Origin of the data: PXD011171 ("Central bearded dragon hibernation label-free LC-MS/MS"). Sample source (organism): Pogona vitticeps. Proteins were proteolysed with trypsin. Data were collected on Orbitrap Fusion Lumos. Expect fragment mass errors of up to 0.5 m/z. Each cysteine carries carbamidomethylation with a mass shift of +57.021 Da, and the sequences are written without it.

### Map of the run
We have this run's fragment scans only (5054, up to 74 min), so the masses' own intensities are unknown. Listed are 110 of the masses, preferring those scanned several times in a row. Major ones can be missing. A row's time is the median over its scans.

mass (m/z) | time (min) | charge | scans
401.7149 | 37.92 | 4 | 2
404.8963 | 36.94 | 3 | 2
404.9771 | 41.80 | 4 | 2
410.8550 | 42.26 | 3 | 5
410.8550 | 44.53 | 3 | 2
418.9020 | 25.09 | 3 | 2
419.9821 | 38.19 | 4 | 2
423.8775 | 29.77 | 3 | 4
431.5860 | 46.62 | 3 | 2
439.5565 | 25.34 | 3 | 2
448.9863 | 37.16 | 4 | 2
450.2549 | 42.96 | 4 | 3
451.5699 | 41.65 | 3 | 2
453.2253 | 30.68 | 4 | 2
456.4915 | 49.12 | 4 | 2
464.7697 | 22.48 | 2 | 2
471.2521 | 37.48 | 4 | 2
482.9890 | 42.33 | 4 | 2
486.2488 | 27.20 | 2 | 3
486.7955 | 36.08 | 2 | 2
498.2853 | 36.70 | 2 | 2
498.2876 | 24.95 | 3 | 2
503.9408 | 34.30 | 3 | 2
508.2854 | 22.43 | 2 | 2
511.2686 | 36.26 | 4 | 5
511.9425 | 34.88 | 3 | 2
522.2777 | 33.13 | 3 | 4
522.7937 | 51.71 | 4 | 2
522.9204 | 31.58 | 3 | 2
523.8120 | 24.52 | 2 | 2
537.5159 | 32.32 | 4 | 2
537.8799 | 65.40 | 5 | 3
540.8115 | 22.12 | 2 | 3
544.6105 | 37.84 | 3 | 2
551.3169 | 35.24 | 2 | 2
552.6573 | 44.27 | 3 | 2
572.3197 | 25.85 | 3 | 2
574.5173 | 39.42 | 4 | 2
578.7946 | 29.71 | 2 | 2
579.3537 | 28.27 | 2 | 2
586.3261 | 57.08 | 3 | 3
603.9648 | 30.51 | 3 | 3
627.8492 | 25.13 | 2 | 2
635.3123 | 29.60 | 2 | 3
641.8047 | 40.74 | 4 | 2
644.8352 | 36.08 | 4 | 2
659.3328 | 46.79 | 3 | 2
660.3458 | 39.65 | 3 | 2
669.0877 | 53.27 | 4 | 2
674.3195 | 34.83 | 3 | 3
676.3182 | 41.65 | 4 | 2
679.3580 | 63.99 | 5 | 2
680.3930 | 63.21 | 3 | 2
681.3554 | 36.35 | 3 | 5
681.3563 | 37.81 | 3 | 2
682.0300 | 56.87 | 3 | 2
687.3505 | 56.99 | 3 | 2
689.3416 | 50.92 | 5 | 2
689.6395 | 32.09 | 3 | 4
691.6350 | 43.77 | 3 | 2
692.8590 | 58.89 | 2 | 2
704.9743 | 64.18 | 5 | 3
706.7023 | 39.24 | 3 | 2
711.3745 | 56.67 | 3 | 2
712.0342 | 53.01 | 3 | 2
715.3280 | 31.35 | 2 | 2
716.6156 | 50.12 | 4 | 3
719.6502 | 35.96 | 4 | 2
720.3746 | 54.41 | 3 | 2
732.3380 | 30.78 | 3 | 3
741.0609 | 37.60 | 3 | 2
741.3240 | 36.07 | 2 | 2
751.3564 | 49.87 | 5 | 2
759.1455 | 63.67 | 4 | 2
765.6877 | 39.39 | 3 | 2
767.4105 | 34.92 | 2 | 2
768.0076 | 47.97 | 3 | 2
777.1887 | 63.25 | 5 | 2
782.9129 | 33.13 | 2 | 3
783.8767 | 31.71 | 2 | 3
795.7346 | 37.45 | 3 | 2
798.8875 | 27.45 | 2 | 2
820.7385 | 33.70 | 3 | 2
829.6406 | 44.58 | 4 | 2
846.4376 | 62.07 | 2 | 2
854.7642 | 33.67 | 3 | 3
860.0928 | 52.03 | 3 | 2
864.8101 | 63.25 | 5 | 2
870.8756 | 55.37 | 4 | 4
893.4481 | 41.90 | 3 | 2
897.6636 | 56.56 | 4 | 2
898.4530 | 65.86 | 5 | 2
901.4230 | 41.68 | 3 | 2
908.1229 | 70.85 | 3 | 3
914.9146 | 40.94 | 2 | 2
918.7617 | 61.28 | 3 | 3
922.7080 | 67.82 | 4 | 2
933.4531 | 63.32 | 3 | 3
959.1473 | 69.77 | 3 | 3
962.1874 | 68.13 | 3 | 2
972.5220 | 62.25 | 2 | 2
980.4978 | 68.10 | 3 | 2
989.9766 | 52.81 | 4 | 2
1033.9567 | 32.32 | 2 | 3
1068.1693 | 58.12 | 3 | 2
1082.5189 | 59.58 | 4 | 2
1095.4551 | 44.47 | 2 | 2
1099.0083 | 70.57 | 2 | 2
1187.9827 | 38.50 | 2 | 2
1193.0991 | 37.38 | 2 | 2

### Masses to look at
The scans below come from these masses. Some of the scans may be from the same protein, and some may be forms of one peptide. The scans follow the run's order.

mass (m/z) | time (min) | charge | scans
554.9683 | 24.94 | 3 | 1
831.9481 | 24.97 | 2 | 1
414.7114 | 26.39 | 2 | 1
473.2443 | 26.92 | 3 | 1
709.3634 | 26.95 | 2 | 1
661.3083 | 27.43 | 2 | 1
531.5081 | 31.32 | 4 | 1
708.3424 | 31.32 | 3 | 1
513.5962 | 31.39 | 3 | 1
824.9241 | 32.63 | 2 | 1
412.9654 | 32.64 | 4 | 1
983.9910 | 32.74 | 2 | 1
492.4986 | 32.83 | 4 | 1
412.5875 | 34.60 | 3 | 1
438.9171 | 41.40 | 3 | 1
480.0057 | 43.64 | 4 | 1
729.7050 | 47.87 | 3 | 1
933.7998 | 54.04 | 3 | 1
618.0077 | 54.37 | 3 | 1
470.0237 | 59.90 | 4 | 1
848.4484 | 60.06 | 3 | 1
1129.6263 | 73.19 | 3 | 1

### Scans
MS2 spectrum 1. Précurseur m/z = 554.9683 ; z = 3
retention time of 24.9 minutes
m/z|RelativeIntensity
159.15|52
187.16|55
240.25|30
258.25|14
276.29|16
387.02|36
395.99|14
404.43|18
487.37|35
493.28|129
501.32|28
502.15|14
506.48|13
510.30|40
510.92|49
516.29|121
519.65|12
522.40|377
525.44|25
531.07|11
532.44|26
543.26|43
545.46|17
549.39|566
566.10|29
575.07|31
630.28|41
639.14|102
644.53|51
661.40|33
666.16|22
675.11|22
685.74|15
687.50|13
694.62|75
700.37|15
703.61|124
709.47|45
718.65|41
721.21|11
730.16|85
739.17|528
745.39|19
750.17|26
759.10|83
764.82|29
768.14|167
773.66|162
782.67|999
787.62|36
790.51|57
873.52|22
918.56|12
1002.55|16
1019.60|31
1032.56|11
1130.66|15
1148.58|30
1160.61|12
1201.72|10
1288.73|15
Plausible peptides:
  QEEVSATKIQRAFR (0.99)
From: Sodium channel protein (SCN4A, A0A6J0U1E1)
Peaks accounted for: {"549.39": "y4", "790.51": "y6 +IQ", "918.56": "y7 +K", "1019.60": "y8 +T", "510.30": "y8++", "639.14": "y11++ +VSA", "703.61": "y12++ +E", "768.14": "y13++ +E", "644.53": "b6", "745.39": "b7 +T", "873.52": "b8 +K", "532.44": "y4-NH3", "773.66": "y6-NH3", "501.32": "y8-H2O++", "694.62": "y12-H2O++", "759.10": "y13-H2O++", "240.25": "b2-H2O"}

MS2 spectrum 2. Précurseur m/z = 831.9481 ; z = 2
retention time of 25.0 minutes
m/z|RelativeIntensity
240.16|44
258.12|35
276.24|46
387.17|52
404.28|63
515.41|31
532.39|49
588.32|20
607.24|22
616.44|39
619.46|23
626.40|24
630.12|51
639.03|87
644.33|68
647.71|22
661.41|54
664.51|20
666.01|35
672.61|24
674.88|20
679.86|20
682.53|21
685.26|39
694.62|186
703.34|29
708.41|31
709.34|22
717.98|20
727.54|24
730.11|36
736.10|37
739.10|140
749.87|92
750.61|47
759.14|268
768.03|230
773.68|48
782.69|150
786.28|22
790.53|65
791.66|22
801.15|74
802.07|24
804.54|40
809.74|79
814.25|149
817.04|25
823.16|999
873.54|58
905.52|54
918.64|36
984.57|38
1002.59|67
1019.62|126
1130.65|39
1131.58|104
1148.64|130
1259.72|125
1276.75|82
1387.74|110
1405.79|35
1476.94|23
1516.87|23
The same neutral mass as scan 1, at another charge and at about the same time. Recurring here: scan 1's b6, b8, y6, y7, y8, y11++ and y13++.
Plausible peptides:
  QEEVSATKIQRAFR (0.90)
From: Sodium channel protein (SCN4A, A0A6J0U1E1)
Peaks accounted for: {"790.53": "y6", "918.64": "y7 +K", "1019.62": "y8 +T", "1276.75": "y11 +VSA", "639.03": "y11++", "1405.79": "y12 +E", "768.03": "y13++ +E", "258.12": "b2 +QE", "387.17": "b3 +E", "644.33": "b6 +VSA", "873.54": "b8 +TK", "532.39": "y4-NH3", "1002.59": "y8-NH3", "1259.72": "y11-NH3", "1387.74": "y12-H2O", "694.62": "y12-H2O++", "1516.87": "y13-H2O", "759.14": "y13-H2O++", "240.16": "b2-H2O", "626.40": "b6-H2O", "616.44": "a6", "823.16": "p-H2O++", "791.66": "y6 isotope"}

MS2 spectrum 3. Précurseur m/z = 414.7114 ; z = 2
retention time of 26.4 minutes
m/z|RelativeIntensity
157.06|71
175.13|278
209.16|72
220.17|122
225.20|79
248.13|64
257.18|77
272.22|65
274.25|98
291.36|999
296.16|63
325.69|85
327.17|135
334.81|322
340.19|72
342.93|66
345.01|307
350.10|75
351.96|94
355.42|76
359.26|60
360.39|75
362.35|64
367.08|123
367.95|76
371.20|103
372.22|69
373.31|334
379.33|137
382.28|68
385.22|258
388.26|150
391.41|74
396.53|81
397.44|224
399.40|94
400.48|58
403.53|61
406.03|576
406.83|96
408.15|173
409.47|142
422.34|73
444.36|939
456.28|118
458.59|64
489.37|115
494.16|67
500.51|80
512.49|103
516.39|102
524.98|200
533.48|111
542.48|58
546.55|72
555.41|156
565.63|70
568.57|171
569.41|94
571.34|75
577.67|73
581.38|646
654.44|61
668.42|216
Plausible peptides:
  CSHAVVR (0.99)
From: N(G),N(G)-dimethylarginine dimethylaminohydrolase 1 isoform X1 (DDAH1, A0A6J0TUL7)
Peaks accounted for: {"175.13": "y1 +R", "274.25": "y2 +V", "373.31": "y3 +V", "444.36": "y4 +A", "581.38": "y5 +H", "291.36": "y5++", "668.42": "y6 +S", "334.81": "y6++", "248.13": "b2 +CS", "385.22": "b3 +H", "456.28": "b4 +A", "555.41": "b5 +V", "654.44": "b6 +V", "257.18": "y2-NH3", "367.08": "b3-H2O", "220.17": "a2", "406.03": "p-H2O++"}

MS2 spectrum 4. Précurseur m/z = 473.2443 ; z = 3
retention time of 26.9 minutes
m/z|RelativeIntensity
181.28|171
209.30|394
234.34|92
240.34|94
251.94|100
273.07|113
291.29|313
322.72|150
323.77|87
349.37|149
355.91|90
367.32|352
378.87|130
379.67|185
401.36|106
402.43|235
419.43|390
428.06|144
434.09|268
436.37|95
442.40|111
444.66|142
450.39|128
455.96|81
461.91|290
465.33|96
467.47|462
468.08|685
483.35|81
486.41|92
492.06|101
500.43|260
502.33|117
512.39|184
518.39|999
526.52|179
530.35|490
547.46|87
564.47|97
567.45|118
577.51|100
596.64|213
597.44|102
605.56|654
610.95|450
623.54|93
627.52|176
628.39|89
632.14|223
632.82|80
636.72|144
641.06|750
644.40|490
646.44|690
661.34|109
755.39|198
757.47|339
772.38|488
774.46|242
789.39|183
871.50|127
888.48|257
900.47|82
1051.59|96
Plausible peptides:
  HAGTYNQKVQGSK (0.99)
From: Tubulin polymerization-promoting protein (TPPP, A0A6J0VEI4)
Peaks accounted for: {"234.34": "y2 +SK", "291.29": "y3 +G", "419.43": "y4 +Q", "518.39": "y5 +V", "646.44": "y6 +K", "774.46": "y7 +Q", "1051.59": "y9 +YN", "526.52": "y9++", "605.56": "y11++ +GT", "641.06": "y12++ +A", "209.30": "b2 +HA", "367.32": "b4 +GT", "530.35": "b5 +Y", "644.40": "b6 +N", "322.72": "b6++", "772.38": "b7 +Q", "900.47": "b8 +K", "564.47": "b10++ +VQ", "636.72": "b12++ +GS", "401.36": "y4-H2O", "627.52": "b12-H2O++", "181.28": "a2", "502.33": "a5", "500.43": "b9++ or y5-H2O", "467.47": "p-H2O+++"}

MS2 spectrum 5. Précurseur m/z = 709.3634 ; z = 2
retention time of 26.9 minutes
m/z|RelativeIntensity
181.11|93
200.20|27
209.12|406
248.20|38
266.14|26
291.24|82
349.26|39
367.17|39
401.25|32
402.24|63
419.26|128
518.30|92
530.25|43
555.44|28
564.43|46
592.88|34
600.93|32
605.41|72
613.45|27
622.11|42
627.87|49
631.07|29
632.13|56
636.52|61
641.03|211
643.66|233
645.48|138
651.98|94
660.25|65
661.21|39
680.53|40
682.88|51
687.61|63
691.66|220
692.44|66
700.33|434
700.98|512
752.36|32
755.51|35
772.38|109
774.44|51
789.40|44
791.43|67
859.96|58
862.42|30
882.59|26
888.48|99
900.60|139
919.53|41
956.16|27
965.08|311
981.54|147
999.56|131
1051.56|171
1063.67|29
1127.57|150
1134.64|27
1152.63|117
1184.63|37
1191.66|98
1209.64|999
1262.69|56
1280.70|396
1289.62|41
The same neutral mass as scan 4, in a different charge state and at about the same time. Recurring here: that scan's b8, y3, y4, y5, y7, y9, y11++ and y12++.
Plausible peptides:
  HAGTYNQKVQGSK (0.99)
From: Tubulin polymerization-promoting protein (TPPP, A0A6J0VEI4)
Peaks accounted for: {"291.24": "y3 +GSK", "419.26": "y4 +Q", "518.30": "y5 +V", "774.44": "y7 +QK", "888.48": "y8 +N", "1051.56": "y9 +Y", "1152.63": "y10 +T", "1209.64": "y11 +G", "605.41": "y11++", "1280.70": "y12 +A", "641.03": "y12++", "209.12": "b2 +HA", "266.14": "b3 +G", "367.17": "b4 +T", "530.25": "b5 +Y", "772.38": "b7 +NQ", "900.60": "b8 +K", "999.56": "b9 +V", "1127.57": "b10 +Q", "1184.63": "b11 +G", "401.25": "y4-H2O", "402.24": "y4-NH3", "1134.64": "y10-H2O", "1191.66": "y11-H2O", "1262.69": "y12-H2O", "248.20": "b3-H2O", "349.26": "b4-H2O", "882.59": "b8-H2O", "981.54": "b9-H2O", "181.11": "a2", "700.33": "p-H2O++"}

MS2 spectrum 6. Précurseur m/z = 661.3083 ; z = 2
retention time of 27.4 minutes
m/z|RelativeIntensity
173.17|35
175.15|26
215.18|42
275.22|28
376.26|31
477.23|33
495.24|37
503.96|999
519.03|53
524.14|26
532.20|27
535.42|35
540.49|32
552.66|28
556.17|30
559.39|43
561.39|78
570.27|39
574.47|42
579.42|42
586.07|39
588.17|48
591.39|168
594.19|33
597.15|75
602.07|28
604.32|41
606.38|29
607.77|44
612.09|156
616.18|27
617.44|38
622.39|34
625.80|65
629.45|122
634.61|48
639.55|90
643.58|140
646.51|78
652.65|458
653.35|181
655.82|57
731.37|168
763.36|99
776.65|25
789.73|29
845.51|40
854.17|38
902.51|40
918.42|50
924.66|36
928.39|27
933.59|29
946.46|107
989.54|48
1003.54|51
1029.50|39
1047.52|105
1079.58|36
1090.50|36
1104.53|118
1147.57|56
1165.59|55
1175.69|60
Plausible peptides:
  SLDSRGDNTGSGR (0.99)
From: Arf-GAP with GTPase, ANK repeat and PH domain-containing protein 2 isoform X1 (AGAP2, A0A6J0SUV5)
Peaks accounted for: {"175.15": "y1 +R", "376.26": "y4 +GSG", "477.23": "y5 +T", "591.39": "y6 +N", "763.36": "y8 +GD", "503.96": "y10++ +SR", "561.39": "y11++ +D", "559.39": "b5", "731.37": "b7 +GD", "845.51": "b8 +N", "946.46": "b9 +T", "1003.54": "b10 +G", "1090.50": "b11 +S", "1147.57": "b12 +G", "215.18": "y2-NH3", "902.51": "y9-NH3", "989.54": "y10-NH3", "1104.53": "y11-NH3", "928.39": "b9-H2O", "173.17": "a2", "652.65": "p-H2O++"}

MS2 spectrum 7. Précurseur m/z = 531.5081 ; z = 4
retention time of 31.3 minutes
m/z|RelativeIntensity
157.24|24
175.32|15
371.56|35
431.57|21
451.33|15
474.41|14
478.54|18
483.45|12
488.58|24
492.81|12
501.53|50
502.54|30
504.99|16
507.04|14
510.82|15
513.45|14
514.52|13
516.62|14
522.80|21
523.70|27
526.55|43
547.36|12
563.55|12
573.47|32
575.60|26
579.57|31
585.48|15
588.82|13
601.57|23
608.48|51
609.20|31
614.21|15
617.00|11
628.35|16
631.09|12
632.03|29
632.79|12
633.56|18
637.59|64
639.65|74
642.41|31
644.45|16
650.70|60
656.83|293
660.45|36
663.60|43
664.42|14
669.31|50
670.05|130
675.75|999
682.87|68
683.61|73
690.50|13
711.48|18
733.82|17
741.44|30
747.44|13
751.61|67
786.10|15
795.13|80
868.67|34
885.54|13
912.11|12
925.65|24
Plausible peptides:
  VGGSSFSHSGASSPHPAAGNRR (0.99)
From: Arf-GAP with GTPase, ANK repeat and PH domain-containing protein 2 isoform X1 (AGAP2, A0A6J0SUV5)
Peaks accounted for: {"573.47": "y5", "639.65": "y13++", "751.61": "y15++ +HS", "795.13": "y16++ +S", "868.67": "y17++ +F", "675.75": "y21+++"}

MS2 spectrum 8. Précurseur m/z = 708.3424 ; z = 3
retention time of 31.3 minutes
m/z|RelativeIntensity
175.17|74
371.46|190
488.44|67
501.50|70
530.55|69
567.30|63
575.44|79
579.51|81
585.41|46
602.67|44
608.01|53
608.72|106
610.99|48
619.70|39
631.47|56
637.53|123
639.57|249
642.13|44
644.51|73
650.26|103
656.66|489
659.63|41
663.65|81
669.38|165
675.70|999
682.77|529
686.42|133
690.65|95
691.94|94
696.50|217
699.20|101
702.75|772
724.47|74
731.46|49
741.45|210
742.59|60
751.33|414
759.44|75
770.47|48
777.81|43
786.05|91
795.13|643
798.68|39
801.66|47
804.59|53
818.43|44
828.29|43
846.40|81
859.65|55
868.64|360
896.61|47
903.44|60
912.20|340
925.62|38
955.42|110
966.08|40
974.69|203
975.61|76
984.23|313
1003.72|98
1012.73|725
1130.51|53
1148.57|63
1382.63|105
The same neutral mass as scan 7, at another charge and at about the same time. Recurring here: that scan's y13++, y15++, y16++, y17++ and y21+++.
Plausible peptides:
  VGGSSFSHSGASSPHPAAGNRR (0.99)
From: Arf-GAP with GTPase, ANK repeat and PH domain-containing protein 2 isoform X1 (AGAP2, A0A6J0SUV5)
Peaks accounted for: {"175.17": "y1 +R", "644.51": "y6", "741.45": "y7 +P", "610.99": "y12++", "639.57": "y13++ +G", "682.77": "y14++ +S", "751.33": "y15++ +H", "501.50": "y15+++", "795.13": "y16++ +S", "868.64": "y17++ +F", "579.51": "y17+++", "912.20": "y18++ +S", "608.72": "y18+++", "955.42": "y19++ +S", "637.53": "y19+++", "984.23": "y20++ +G", "656.66": "y20+++", "1012.73": "y21++ +G", "675.70": "y21+++", "759.44": "b8", "846.40": "b9 +S", "903.44": "b10 +G", "1148.57": "b13 +ASS", "1382.63": "b15 +PH", "691.94": "b15++", "724.47": "y7-NH3", "786.05": "y16-H2O++", "1003.72": "y21-H2O++", "1130.51": "b13-H2O", "966.08": "b21-H2O++", "818.43": "a9", "371.46": "y7++ or b8-H2O++", "702.75": "p-H2O+++", "742.59": "y7 isotope"}

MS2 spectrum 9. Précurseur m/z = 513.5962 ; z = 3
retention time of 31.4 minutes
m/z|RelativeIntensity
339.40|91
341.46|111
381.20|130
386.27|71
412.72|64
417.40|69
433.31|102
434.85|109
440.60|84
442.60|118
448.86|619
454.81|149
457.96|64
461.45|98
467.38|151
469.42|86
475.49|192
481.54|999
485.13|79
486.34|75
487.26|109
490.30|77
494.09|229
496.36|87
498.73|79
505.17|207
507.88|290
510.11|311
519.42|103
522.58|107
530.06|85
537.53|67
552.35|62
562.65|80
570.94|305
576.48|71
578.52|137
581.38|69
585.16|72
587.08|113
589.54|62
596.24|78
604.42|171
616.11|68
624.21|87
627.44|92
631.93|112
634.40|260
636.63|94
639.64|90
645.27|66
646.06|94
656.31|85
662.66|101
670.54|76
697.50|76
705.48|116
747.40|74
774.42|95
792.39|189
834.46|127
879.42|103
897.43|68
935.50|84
Plausible peptides:
  SRSSSVTSIDKESR (0.99)
From: Syntaxin-binding protein 5 isoform X1 (STXBP5, A0A6J0V024)
Peaks accounted for: {"519.42": "y4", "634.40": "y5 +D", "747.40": "y6 +I", "834.46": "y7 +S", "935.50": "y8 +T", "505.17": "b5", "604.42": "b6 +V", "705.48": "b7 +T", "792.39": "b8 +S", "487.26": "b5-H2O", "639.64": "b12++ or y12-H2O++", "507.88": "p-H2O+++"}

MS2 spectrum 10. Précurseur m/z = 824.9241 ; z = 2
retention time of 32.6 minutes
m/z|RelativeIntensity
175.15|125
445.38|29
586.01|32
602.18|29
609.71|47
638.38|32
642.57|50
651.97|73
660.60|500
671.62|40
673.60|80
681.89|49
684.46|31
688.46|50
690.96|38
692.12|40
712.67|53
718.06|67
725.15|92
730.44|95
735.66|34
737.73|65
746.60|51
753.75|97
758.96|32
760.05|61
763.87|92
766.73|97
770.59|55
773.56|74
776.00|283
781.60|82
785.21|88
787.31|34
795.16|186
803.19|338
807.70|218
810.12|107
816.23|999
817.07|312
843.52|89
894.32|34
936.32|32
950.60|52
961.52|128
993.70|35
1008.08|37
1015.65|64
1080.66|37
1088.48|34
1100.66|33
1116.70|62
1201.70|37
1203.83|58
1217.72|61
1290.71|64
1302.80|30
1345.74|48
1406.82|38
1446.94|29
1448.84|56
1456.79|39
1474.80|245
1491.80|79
Plausible peptides:
  LTDTTRFTGSHKER (0.99)
From: Tubulin polymerization-promoting protein (TPPP, A0A6J0VEI4)
Peaks accounted for: {"175.15": "y1 +R", "961.52": "y8", "660.60": "y11++ +TTR", "718.06": "y12++ +D", "688.46": "b6", "936.32": "b8 +FT", "993.70": "b9 +G", "1080.66": "b10 +S", "1217.72": "b11 +H", "1345.74": "b12 +K", "673.60": "b12++", "1474.80": "b13 +E", "638.38": "y5-H2O", "1100.66": "y9-NH3", "1201.70": "y10-NH3", "1302.80": "y11-NH3", "1456.79": "b13-H2O", "816.23": "p-H2O++"}

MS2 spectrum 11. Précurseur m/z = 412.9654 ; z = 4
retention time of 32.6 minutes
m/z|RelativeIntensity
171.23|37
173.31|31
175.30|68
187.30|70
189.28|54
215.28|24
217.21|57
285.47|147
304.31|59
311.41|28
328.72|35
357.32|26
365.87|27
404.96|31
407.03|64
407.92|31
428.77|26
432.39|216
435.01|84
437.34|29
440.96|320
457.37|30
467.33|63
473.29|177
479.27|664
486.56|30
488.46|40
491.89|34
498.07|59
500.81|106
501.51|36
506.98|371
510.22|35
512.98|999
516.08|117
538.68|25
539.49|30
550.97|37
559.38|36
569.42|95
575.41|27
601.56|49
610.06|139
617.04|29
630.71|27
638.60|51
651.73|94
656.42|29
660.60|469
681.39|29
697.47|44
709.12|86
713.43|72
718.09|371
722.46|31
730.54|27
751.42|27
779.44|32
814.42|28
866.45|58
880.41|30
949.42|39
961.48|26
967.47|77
Same neutral mass as scan 10, at another charge and at about the same time. Recurring here: scan 10's y1, y11++ and y12++.
Plausible peptides:
  LTDTTRFTGSHKER (0.99)
From: Tubulin polymerization-promoting protein (TPPP, A0A6J0VEI4)
Peaks accounted for: {"175.30": "y1 +R", "304.31": "y2 +E", "432.39": "y3 +K", "569.42": "y4 +H", "285.47": "y4++", "656.42": "y5 +S", "713.43": "y6 +G", "559.38": "y9++ +RFT", "610.06": "y10++ +T", "660.60": "y11++ +T", "440.96": "y11+++", "718.09": "y12++ +D", "479.27": "y12+++", "512.98": "y13+++ +T", "215.28": "b2 +LT", "651.73": "y11-H2O++", "709.12": "y12-H2O++", "187.30": "a2", "435.01": "y11-H2O+++ or y11-NH3+++"}

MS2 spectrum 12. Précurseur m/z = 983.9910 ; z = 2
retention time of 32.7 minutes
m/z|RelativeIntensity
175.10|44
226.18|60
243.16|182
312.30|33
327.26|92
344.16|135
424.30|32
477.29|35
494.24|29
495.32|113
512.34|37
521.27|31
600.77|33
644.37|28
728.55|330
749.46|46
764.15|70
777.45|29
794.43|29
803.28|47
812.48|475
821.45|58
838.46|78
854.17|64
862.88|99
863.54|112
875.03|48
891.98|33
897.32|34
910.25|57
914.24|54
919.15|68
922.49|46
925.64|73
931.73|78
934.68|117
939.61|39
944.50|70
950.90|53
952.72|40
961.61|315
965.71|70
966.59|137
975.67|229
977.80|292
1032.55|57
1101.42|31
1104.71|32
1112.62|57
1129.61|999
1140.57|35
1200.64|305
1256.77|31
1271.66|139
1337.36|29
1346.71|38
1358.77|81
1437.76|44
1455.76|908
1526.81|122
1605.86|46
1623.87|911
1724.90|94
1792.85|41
Plausible peptides:
  NQTPAPSAAPAPSSSKYHR (0.99)
From: Disco-interacting protein 2 homolog B isoform X1 (DIP2B, A0ABM5FNM4)
Peaks accounted for: {"175.10": "y1 +R", "312.30": "y2 +H", "777.45": "y6", "961.61": "y8 +PS", "1032.55": "y9 +A", "1129.61": "y10 +P", "1200.64": "y11 +A", "600.77": "y11++", "1271.66": "y12 +A", "1358.77": "y13 +S", "1455.76": "y14 +P", "728.55": "y14++", "1526.81": "y15 +A", "764.15": "y15++", "1623.87": "y16 +P", "812.48": "y16++", "1724.90": "y17 +T", "862.88": "y17++", "243.16": "b2 +NQ", "344.16": "b3 +T", "512.34": "b5 +PA", "838.46": "b9", "1792.85": "b18", "944.50": "y8-NH3", "1112.62": "y10-NH3", "1437.76": "y14-H2O", "1605.86": "y16-H2O", "226.18": "b2-NH3", "327.26": "b3-NH3", "424.30": "b4-NH3", "494.24": "b5-H2O", "495.32": "b5-NH3", "749.46": "b8-H2O", "821.45": "b9-NH3", "1346.71": "b15-H2O"}

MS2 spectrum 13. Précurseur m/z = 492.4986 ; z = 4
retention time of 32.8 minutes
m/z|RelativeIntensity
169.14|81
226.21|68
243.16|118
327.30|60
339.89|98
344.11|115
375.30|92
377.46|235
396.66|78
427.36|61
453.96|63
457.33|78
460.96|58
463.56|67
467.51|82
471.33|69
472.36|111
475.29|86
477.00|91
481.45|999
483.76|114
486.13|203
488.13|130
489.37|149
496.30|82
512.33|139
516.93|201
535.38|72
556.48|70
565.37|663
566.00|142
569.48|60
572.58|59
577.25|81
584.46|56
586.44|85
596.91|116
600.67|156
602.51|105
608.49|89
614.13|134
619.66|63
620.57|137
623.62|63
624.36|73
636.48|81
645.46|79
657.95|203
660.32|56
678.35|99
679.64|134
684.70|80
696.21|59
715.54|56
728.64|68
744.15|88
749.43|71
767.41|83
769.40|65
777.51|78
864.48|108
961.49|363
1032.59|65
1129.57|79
The same neutral mass as scan 12, in a different charge state and at about the same time. The peaks in common include scan 12's b3, b5, y6, y8, y9, y10, y11++ and y14++.
Plausible peptides:
  NQTPAPSAAPAPSSSKYHR (0.99)
From: Disco-interacting protein 2 homolog B isoform X1 (DIP2B, A0ABM5FNM4)
Peaks accounted for: {"475.29": "y3 +YHR", "777.51": "y6 +SSK", "864.48": "y7 +S", "961.49": "y8 +P", "481.45": "y8++", "1032.59": "y9 +A", "516.93": "y9++", "1129.57": "y10 +P", "565.37": "y10++", "377.46": "y10+++", "600.67": "y11++ +A", "636.48": "y12++ +A", "728.64": "y14++ +PS", "486.13": "y14+++", "243.16": "b2 +NQ", "344.11": "b3 +T", "512.33": "b5 +PA", "767.41": "b8 +PSA", "457.33": "y3-H2O", "556.48": "y10-H2O++", "226.21": "b2-NH3", "678.35": "b7-H2O", "749.43": "b8-H2O", "488.13": "p-H2O++++"}

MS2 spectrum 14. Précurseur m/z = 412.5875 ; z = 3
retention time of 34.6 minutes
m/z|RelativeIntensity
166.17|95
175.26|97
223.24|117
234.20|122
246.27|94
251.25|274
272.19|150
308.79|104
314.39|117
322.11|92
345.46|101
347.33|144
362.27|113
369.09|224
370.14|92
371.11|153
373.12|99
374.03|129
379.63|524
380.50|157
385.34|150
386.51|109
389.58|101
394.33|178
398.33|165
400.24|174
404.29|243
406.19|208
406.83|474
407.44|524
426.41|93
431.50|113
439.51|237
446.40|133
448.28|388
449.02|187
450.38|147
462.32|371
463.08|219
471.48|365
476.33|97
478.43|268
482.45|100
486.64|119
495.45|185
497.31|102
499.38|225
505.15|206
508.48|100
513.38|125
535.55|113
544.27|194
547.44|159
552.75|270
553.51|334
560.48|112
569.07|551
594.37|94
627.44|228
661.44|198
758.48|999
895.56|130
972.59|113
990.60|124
Plausible peptides:
  VKIHPNTVTVK (0.99)
From: Solute carrier family 35 member G2 (SLC35G2, A0A6J0T7J8)
Peaks accounted for: {"246.27": "y2 +VK", "347.33": "y3 +T", "446.40": "y4 +V", "547.44": "y5 +T", "661.44": "y6 +N", "758.48": "y7 +P", "895.56": "y8 +H", "448.28": "y8++", "505.15": "y9++ +I", "569.07": "y10++ +K", "478.43": "b4", "345.46": "b6++ +PN", "990.60": "b9 +TVT", "379.63": "y7++ or y10+++", "406.83": "p-H2O+++"}

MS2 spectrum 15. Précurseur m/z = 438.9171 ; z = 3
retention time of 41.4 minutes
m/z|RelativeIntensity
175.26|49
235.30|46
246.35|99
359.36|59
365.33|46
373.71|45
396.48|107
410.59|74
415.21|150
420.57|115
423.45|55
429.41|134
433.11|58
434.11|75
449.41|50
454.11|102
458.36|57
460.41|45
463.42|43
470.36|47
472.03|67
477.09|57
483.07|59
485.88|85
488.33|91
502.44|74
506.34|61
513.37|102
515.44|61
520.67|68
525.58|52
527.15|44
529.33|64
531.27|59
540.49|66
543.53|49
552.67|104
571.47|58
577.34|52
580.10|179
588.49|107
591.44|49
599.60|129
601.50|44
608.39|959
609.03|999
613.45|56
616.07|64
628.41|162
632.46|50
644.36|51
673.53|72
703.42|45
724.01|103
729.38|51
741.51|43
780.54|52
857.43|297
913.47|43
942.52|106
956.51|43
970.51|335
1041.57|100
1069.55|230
Plausible peptides:
  VGGRLEDTQLVK (0.99)
From: T-complex protein 1 subunit epsilon (CCT5, A0A6J0V848)
Peaks accounted for: {"246.35": "y2 +VK", "359.36": "y3 +L", "588.49": "y5 +TQ", "703.42": "y6 +D", "580.10": "y10++", "608.39": "y11++ +G", "956.51": "b9", "1069.55": "b10 +L", "599.60": "y11-H2O++"}

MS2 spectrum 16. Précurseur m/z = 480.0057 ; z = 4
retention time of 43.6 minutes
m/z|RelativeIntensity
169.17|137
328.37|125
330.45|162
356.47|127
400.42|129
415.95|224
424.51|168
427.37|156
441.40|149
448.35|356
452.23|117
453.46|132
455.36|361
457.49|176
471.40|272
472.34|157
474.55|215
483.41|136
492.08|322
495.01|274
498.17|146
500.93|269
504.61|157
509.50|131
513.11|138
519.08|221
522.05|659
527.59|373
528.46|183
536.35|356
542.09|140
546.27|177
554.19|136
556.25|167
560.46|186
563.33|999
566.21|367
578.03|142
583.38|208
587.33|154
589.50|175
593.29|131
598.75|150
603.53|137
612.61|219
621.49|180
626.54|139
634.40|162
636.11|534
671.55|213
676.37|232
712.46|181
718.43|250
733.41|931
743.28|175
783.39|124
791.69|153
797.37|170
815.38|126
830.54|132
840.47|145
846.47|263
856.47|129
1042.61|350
Plausible peptides:
  ARQVKESNSALGIDCLR (0.99)
From: T-complex protein 1 subunit epsilon (CCT5, A0A6J0V848)
Peaks accounted for: {"448.35": "y3 +CLR", "563.33": "y4 +D", "676.37": "y5 +I", "733.41": "y6 +G", "846.47": "y7 +L", "603.53": "y11++", "455.36": "b4", "583.38": "b5 +K", "712.46": "b6 +E", "400.42": "b7++ +S", "457.49": "b8++ +N", "500.93": "b9++ +S", "536.35": "b10++ +A", "621.49": "b12++ +LG", "815.38": "b15++ +IDC", "546.27": "y4-NH3", "427.37": "a4"}

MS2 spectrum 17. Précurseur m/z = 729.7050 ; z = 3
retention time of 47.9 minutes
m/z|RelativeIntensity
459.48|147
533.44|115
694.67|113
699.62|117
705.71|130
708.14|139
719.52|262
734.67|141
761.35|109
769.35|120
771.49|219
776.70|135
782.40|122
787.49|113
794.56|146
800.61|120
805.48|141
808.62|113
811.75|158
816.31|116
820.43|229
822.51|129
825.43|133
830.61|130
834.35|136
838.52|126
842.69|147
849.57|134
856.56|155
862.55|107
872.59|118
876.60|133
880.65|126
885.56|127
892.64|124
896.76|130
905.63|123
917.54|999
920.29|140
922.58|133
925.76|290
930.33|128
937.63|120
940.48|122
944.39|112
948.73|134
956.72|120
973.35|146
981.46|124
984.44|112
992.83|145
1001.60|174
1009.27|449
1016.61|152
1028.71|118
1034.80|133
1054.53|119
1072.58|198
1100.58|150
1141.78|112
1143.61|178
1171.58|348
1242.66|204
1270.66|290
Plausible peptides:
  AVYDERPPGSVVPTSVAEASR (0.90)
From: WD repeat-containing protein 13 isoform X1 (WDR13, A0A6J0U4Y5)
Peaks accounted for: {"533.44": "y5", "719.52": "y7 +SV", "820.43": "y8 +T", "917.54": "y9 +P", "459.48": "y9++", "1016.61": "y10 +V", "805.48": "y16++", "1009.27": "y19++ +YDE", "1072.58": "b10", "1171.58": "b11 +V", "1270.66": "b12 +V", "1054.53": "b10-H2O"}

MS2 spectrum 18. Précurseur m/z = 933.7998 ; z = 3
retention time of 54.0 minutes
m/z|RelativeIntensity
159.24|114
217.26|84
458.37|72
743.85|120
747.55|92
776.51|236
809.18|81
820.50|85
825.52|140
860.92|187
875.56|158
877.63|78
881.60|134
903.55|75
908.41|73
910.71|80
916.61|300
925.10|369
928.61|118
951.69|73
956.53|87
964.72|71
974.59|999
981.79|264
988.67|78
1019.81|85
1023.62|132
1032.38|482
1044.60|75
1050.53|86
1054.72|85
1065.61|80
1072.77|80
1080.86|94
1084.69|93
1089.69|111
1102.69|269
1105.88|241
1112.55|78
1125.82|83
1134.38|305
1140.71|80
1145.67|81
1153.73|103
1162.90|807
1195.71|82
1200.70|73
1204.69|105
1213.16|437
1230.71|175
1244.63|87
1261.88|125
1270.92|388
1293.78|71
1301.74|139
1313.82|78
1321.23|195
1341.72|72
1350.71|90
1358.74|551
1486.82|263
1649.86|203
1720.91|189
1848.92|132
Plausible peptides:
  SATDTGGFTIQAYKGAQKPTPMELMR (0.99)
From: Putative monooxygenase p33MONOX (KIAA1191, A0A6J0TEH3)
Peaks accounted for: {"776.51": "y6", "877.63": "y7 +T", "974.59": "y8 +P", "1102.69": "y9 +K", "1230.71": "y10 +Q", "1301.74": "y11 +A", "1358.74": "y12 +G", "1486.82": "y13 +K", "743.85": "y13++", "1649.86": "y14 +Y", "825.52": "y14++", "1720.91": "y15 +A", "860.92": "y15++", "1848.92": "y16 +Q", "925.10": "y16++", "981.79": "y17++ +I", "1032.38": "y18++ +T", "1105.88": "y19++ +F", "1134.38": "y20++ +G", "1162.90": "y21++ +G", "1213.16": "y22++ +T", "809.18": "y22+++", "1270.92": "y23++ +D", "1321.23": "y24++ +T", "159.24": "b2 +SA", "951.69": "b10", "956.53": "y8-H2O", "1084.69": "y9-H2O", "1341.72": "y12-NH3", "1153.73": "y21-H2O++", "1261.88": "y23-H2O++", "458.37": "b5-H2O", "820.50": "b9-H2O"}

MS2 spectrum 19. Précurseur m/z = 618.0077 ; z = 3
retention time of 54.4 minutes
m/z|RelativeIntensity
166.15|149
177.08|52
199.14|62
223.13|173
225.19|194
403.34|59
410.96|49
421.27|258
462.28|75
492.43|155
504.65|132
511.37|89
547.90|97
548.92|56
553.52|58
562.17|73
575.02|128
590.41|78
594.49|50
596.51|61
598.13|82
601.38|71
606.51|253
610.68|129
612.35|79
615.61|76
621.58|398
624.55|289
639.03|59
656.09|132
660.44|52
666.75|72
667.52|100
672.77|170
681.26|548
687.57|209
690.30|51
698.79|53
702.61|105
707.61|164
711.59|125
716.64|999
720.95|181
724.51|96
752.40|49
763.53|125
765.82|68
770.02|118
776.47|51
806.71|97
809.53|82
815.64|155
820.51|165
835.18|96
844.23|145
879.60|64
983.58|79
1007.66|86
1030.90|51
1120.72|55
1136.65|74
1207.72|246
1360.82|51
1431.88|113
Plausible peptides:
  SHSLKPRDLNVLAPTGF (0.99)
From: Putative monooxygenase p33MONOX (KIAA1191, A0A6J0TEH3)
Peaks accounted for: {"166.15": "y1 +F", "223.13": "y2 +G", "421.27": "y4 +PT", "492.43": "y5 +A", "225.19": "b2 +SH", "553.52": "b5 +SLK", "575.02": "b10++", "624.55": "b11++ +V", "1360.82": "b12 +L", "681.26": "b12++", "1431.88": "b13 +A", "716.64": "b13++", "815.64": "b15++ +PT", "844.23": "b16++ +G", "403.34": "y4-H2O", "615.61": "b11-H2O++", "707.61": "b13-H2O++", "835.18": "b16-H2O++", "806.71": "b15-H2O++ or b7"}

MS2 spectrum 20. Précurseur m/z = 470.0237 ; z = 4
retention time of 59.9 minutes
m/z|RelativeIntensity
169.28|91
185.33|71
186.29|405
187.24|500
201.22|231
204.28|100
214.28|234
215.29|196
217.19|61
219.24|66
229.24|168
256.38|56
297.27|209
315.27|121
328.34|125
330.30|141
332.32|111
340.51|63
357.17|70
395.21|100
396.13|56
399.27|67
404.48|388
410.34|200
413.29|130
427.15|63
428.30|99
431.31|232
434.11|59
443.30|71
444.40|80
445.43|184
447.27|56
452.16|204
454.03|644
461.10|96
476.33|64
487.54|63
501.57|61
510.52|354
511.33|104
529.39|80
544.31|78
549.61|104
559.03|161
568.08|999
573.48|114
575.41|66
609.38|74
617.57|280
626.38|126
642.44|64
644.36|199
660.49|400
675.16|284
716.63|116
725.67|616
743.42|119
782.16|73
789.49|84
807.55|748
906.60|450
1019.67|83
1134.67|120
Plausible peptides:
  NVTLTDVDIVFSKIKGK (0.99)
From: Tubulin polymerization-promoting protein (TPPP, A0A6J0VEI4)
Peaks accounted for: {"204.28": "y2 +GK", "332.32": "y3 +K", "445.43": "y4 +I", "573.48": "y5 +K", "660.49": "y6 +S", "807.55": "y7 +F", "404.48": "y7++", "906.60": "y8 +V", "454.03": "y8++", "1019.67": "y9 +I", "510.52": "y9++", "1134.67": "y10 +D", "568.08": "y10++", "617.57": "y11++ +V", "675.16": "y12++ +D", "725.67": "y13++ +T", "782.16": "y14++ +L", "428.30": "b4", "529.39": "b5 +T", "644.36": "b6 +D", "743.42": "b7 +V", "609.38": "b11++", "642.44": "y6-H2O", "789.49": "y7-H2O", "410.34": "b4-H2O", "626.38": "b6-H2O", "186.29": "a2 or y2-H2O", "315.27": "b3 or y3-NH3", "559.03": "y10-H2O++ or b15+++", "716.63": "y13-H2O++ or b13++"}

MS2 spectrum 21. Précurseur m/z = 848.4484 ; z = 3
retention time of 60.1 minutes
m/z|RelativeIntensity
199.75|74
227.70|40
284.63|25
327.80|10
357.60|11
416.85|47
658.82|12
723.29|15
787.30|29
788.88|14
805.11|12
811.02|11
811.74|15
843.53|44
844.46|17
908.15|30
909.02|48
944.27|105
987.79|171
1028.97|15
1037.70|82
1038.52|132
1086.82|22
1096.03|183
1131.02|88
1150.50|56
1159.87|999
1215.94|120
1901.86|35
Plausible peptides:
  ILGADTSAELEETGRVLSIGDGIAR (0.90)
From: ATP synthase subunit alpha (ATP5F1A, A0ABM5FUJ3)
Peaks accounted for: {"787.30": "y15++", "843.53": "y16++ +L", "908.15": "y17++ +E", "1037.70": "y20++ +TSA", "1131.02": "y22++ +AD", "1215.94": "y24++ +LG"}

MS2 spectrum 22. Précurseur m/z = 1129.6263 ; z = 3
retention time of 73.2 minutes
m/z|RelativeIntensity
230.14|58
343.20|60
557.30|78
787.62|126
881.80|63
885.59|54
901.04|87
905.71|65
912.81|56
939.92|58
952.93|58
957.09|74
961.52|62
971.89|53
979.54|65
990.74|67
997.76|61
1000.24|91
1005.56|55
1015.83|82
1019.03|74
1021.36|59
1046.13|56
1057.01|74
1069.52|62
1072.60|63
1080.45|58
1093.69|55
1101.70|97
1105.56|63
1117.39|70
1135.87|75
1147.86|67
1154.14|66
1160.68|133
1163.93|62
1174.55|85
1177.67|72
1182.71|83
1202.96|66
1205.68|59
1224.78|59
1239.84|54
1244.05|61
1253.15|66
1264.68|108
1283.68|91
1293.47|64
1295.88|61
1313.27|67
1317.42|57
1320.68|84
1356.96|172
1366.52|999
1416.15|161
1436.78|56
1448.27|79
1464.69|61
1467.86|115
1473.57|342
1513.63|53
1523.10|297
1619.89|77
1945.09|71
Plausible peptides:
  TGAIVDVPVGEELLGRVVDALGNPIDGKGPITSK (0.90)
From: ATP synthase subunit alpha (ATP5F1A, A0ABM5FUJ3)
Peaks accounted for: {"787.62": "y8", "1283.68": "y13", "1467.86": "y15 +AL", "1239.84": "y24++", "1366.52": "y27++ +PVG", "1416.15": "y28++ +V", "1473.57": "y29++ +D", "1523.10": "y30++ +V", "230.14": "b3 +TGA", "343.20": "b4 +I", "557.30": "b6 +VD", "885.59": "y9-NH3", "1101.70": "y22-H2O++", "1177.67": "b24-H2O++", "1015.83": "y30+++ or y10", "1320.68": "b27-H2O++ or b27-NH3++"}

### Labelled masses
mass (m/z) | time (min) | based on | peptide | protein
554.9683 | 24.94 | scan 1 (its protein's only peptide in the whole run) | QEEVSATKIQRAFR | SCN4A (rests on one peptide)
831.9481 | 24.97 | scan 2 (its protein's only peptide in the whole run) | QEEVSATKIQRAFR | SCN4A (rests on one peptide)
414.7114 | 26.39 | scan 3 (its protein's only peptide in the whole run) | CSHAVVR | DDAH1 (rests on one peptide)
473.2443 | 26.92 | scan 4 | HAGTYNQKVQGSK | TPPP
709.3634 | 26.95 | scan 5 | HAGTYNQKVQGSK | TPPP
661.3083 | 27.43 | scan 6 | SLDSRGDNTGSGR | AGAP2
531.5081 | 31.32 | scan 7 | VGGSSFSHSGASSPHPAAGNRR | AGAP2
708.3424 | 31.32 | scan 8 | VGGSSFSHSGASSPHPAAGNRR | AGAP2
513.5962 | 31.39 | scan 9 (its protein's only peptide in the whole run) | SRSSSVTSIDKESR | STXBP5 (rests on one peptide)
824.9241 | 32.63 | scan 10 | LTDTTRFTGSHKER | TPPP
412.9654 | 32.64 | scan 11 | LTDTTRFTGSHKER | TPPP
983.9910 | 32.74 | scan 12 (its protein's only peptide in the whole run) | NQTPAPSAAPAPSSSKYHR | DIP2B (rests on one peptide)
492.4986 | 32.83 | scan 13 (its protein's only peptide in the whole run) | NQTPAPSAAPAPSSSKYHR | DIP2B (rests on one peptide)
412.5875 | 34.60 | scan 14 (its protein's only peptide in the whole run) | VKIHPNTVTVK | SLC35G2 (rests on one peptide)
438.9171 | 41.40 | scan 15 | VGGRLEDTQLVK | CCT5
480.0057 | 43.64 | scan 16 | ARQVKESNSALGIDCLR | CCT5
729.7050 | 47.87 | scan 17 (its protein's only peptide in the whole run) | AVYDERPPGSVVPTSVAEASR | WDR13 (rests on one peptide)
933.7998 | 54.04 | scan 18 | SATDTGGFTIQAYKGAQKPTPMELMR | Putative monooxygenase p33MONOX (A0A6J0TEH3)
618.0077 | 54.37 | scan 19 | SHSLKPRDLNVLAPTGF | Putative monooxygenase p33MONOX (A0A6J0TEH3)
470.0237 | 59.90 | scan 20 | NVTLTDVDIVFSKIKGK | TPPP
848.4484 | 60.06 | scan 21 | ILGADTSAELEETGRVLSIGDGIAR | ATP5F1A
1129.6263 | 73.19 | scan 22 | TGAIVDVPVGEELLGRVVDALGNPIDGKGPITSK | ATP5F1A

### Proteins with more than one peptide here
- Scans 4, 5, 10, 11 and 20: 3 peptides of Tubulin polymerization-promoting protein (TPPP, A0A6J0VEI4). These scans cover residues 90-106, 165-178 and 206-218 of its 218 residues.
- Scans 6, 7 and 8: 2 peptides of Arf-GAP with GTPase, ANK repeat and PH domain-containing protein 2 isoform X1 (AGAP2, A0A6J0SUV5). These scans cover residues 401-422 and 849-861 of its 1368 residues.
- Scans 15 and 16: 2 peptides of T-complex protein 1 subunit epsilon (CCT5, A0A6J0V848). These scans cover residues 215-226 and 479-495 of its 541 residues.
- Scans 18 and 19: 2 peptides of Putative monooxygenase p33MONOX (KIAA1191, A0A6J0TEH3). These scans cover residues 237-262 and 294-310 of its 310 residues.
- Scans 21 and 22: 2 peptides of ATP synthase subunit alpha (ATP5F1A, A0ABM5FUJ3). These scans cover residues 59-83 and 134-167 of its 553 residues.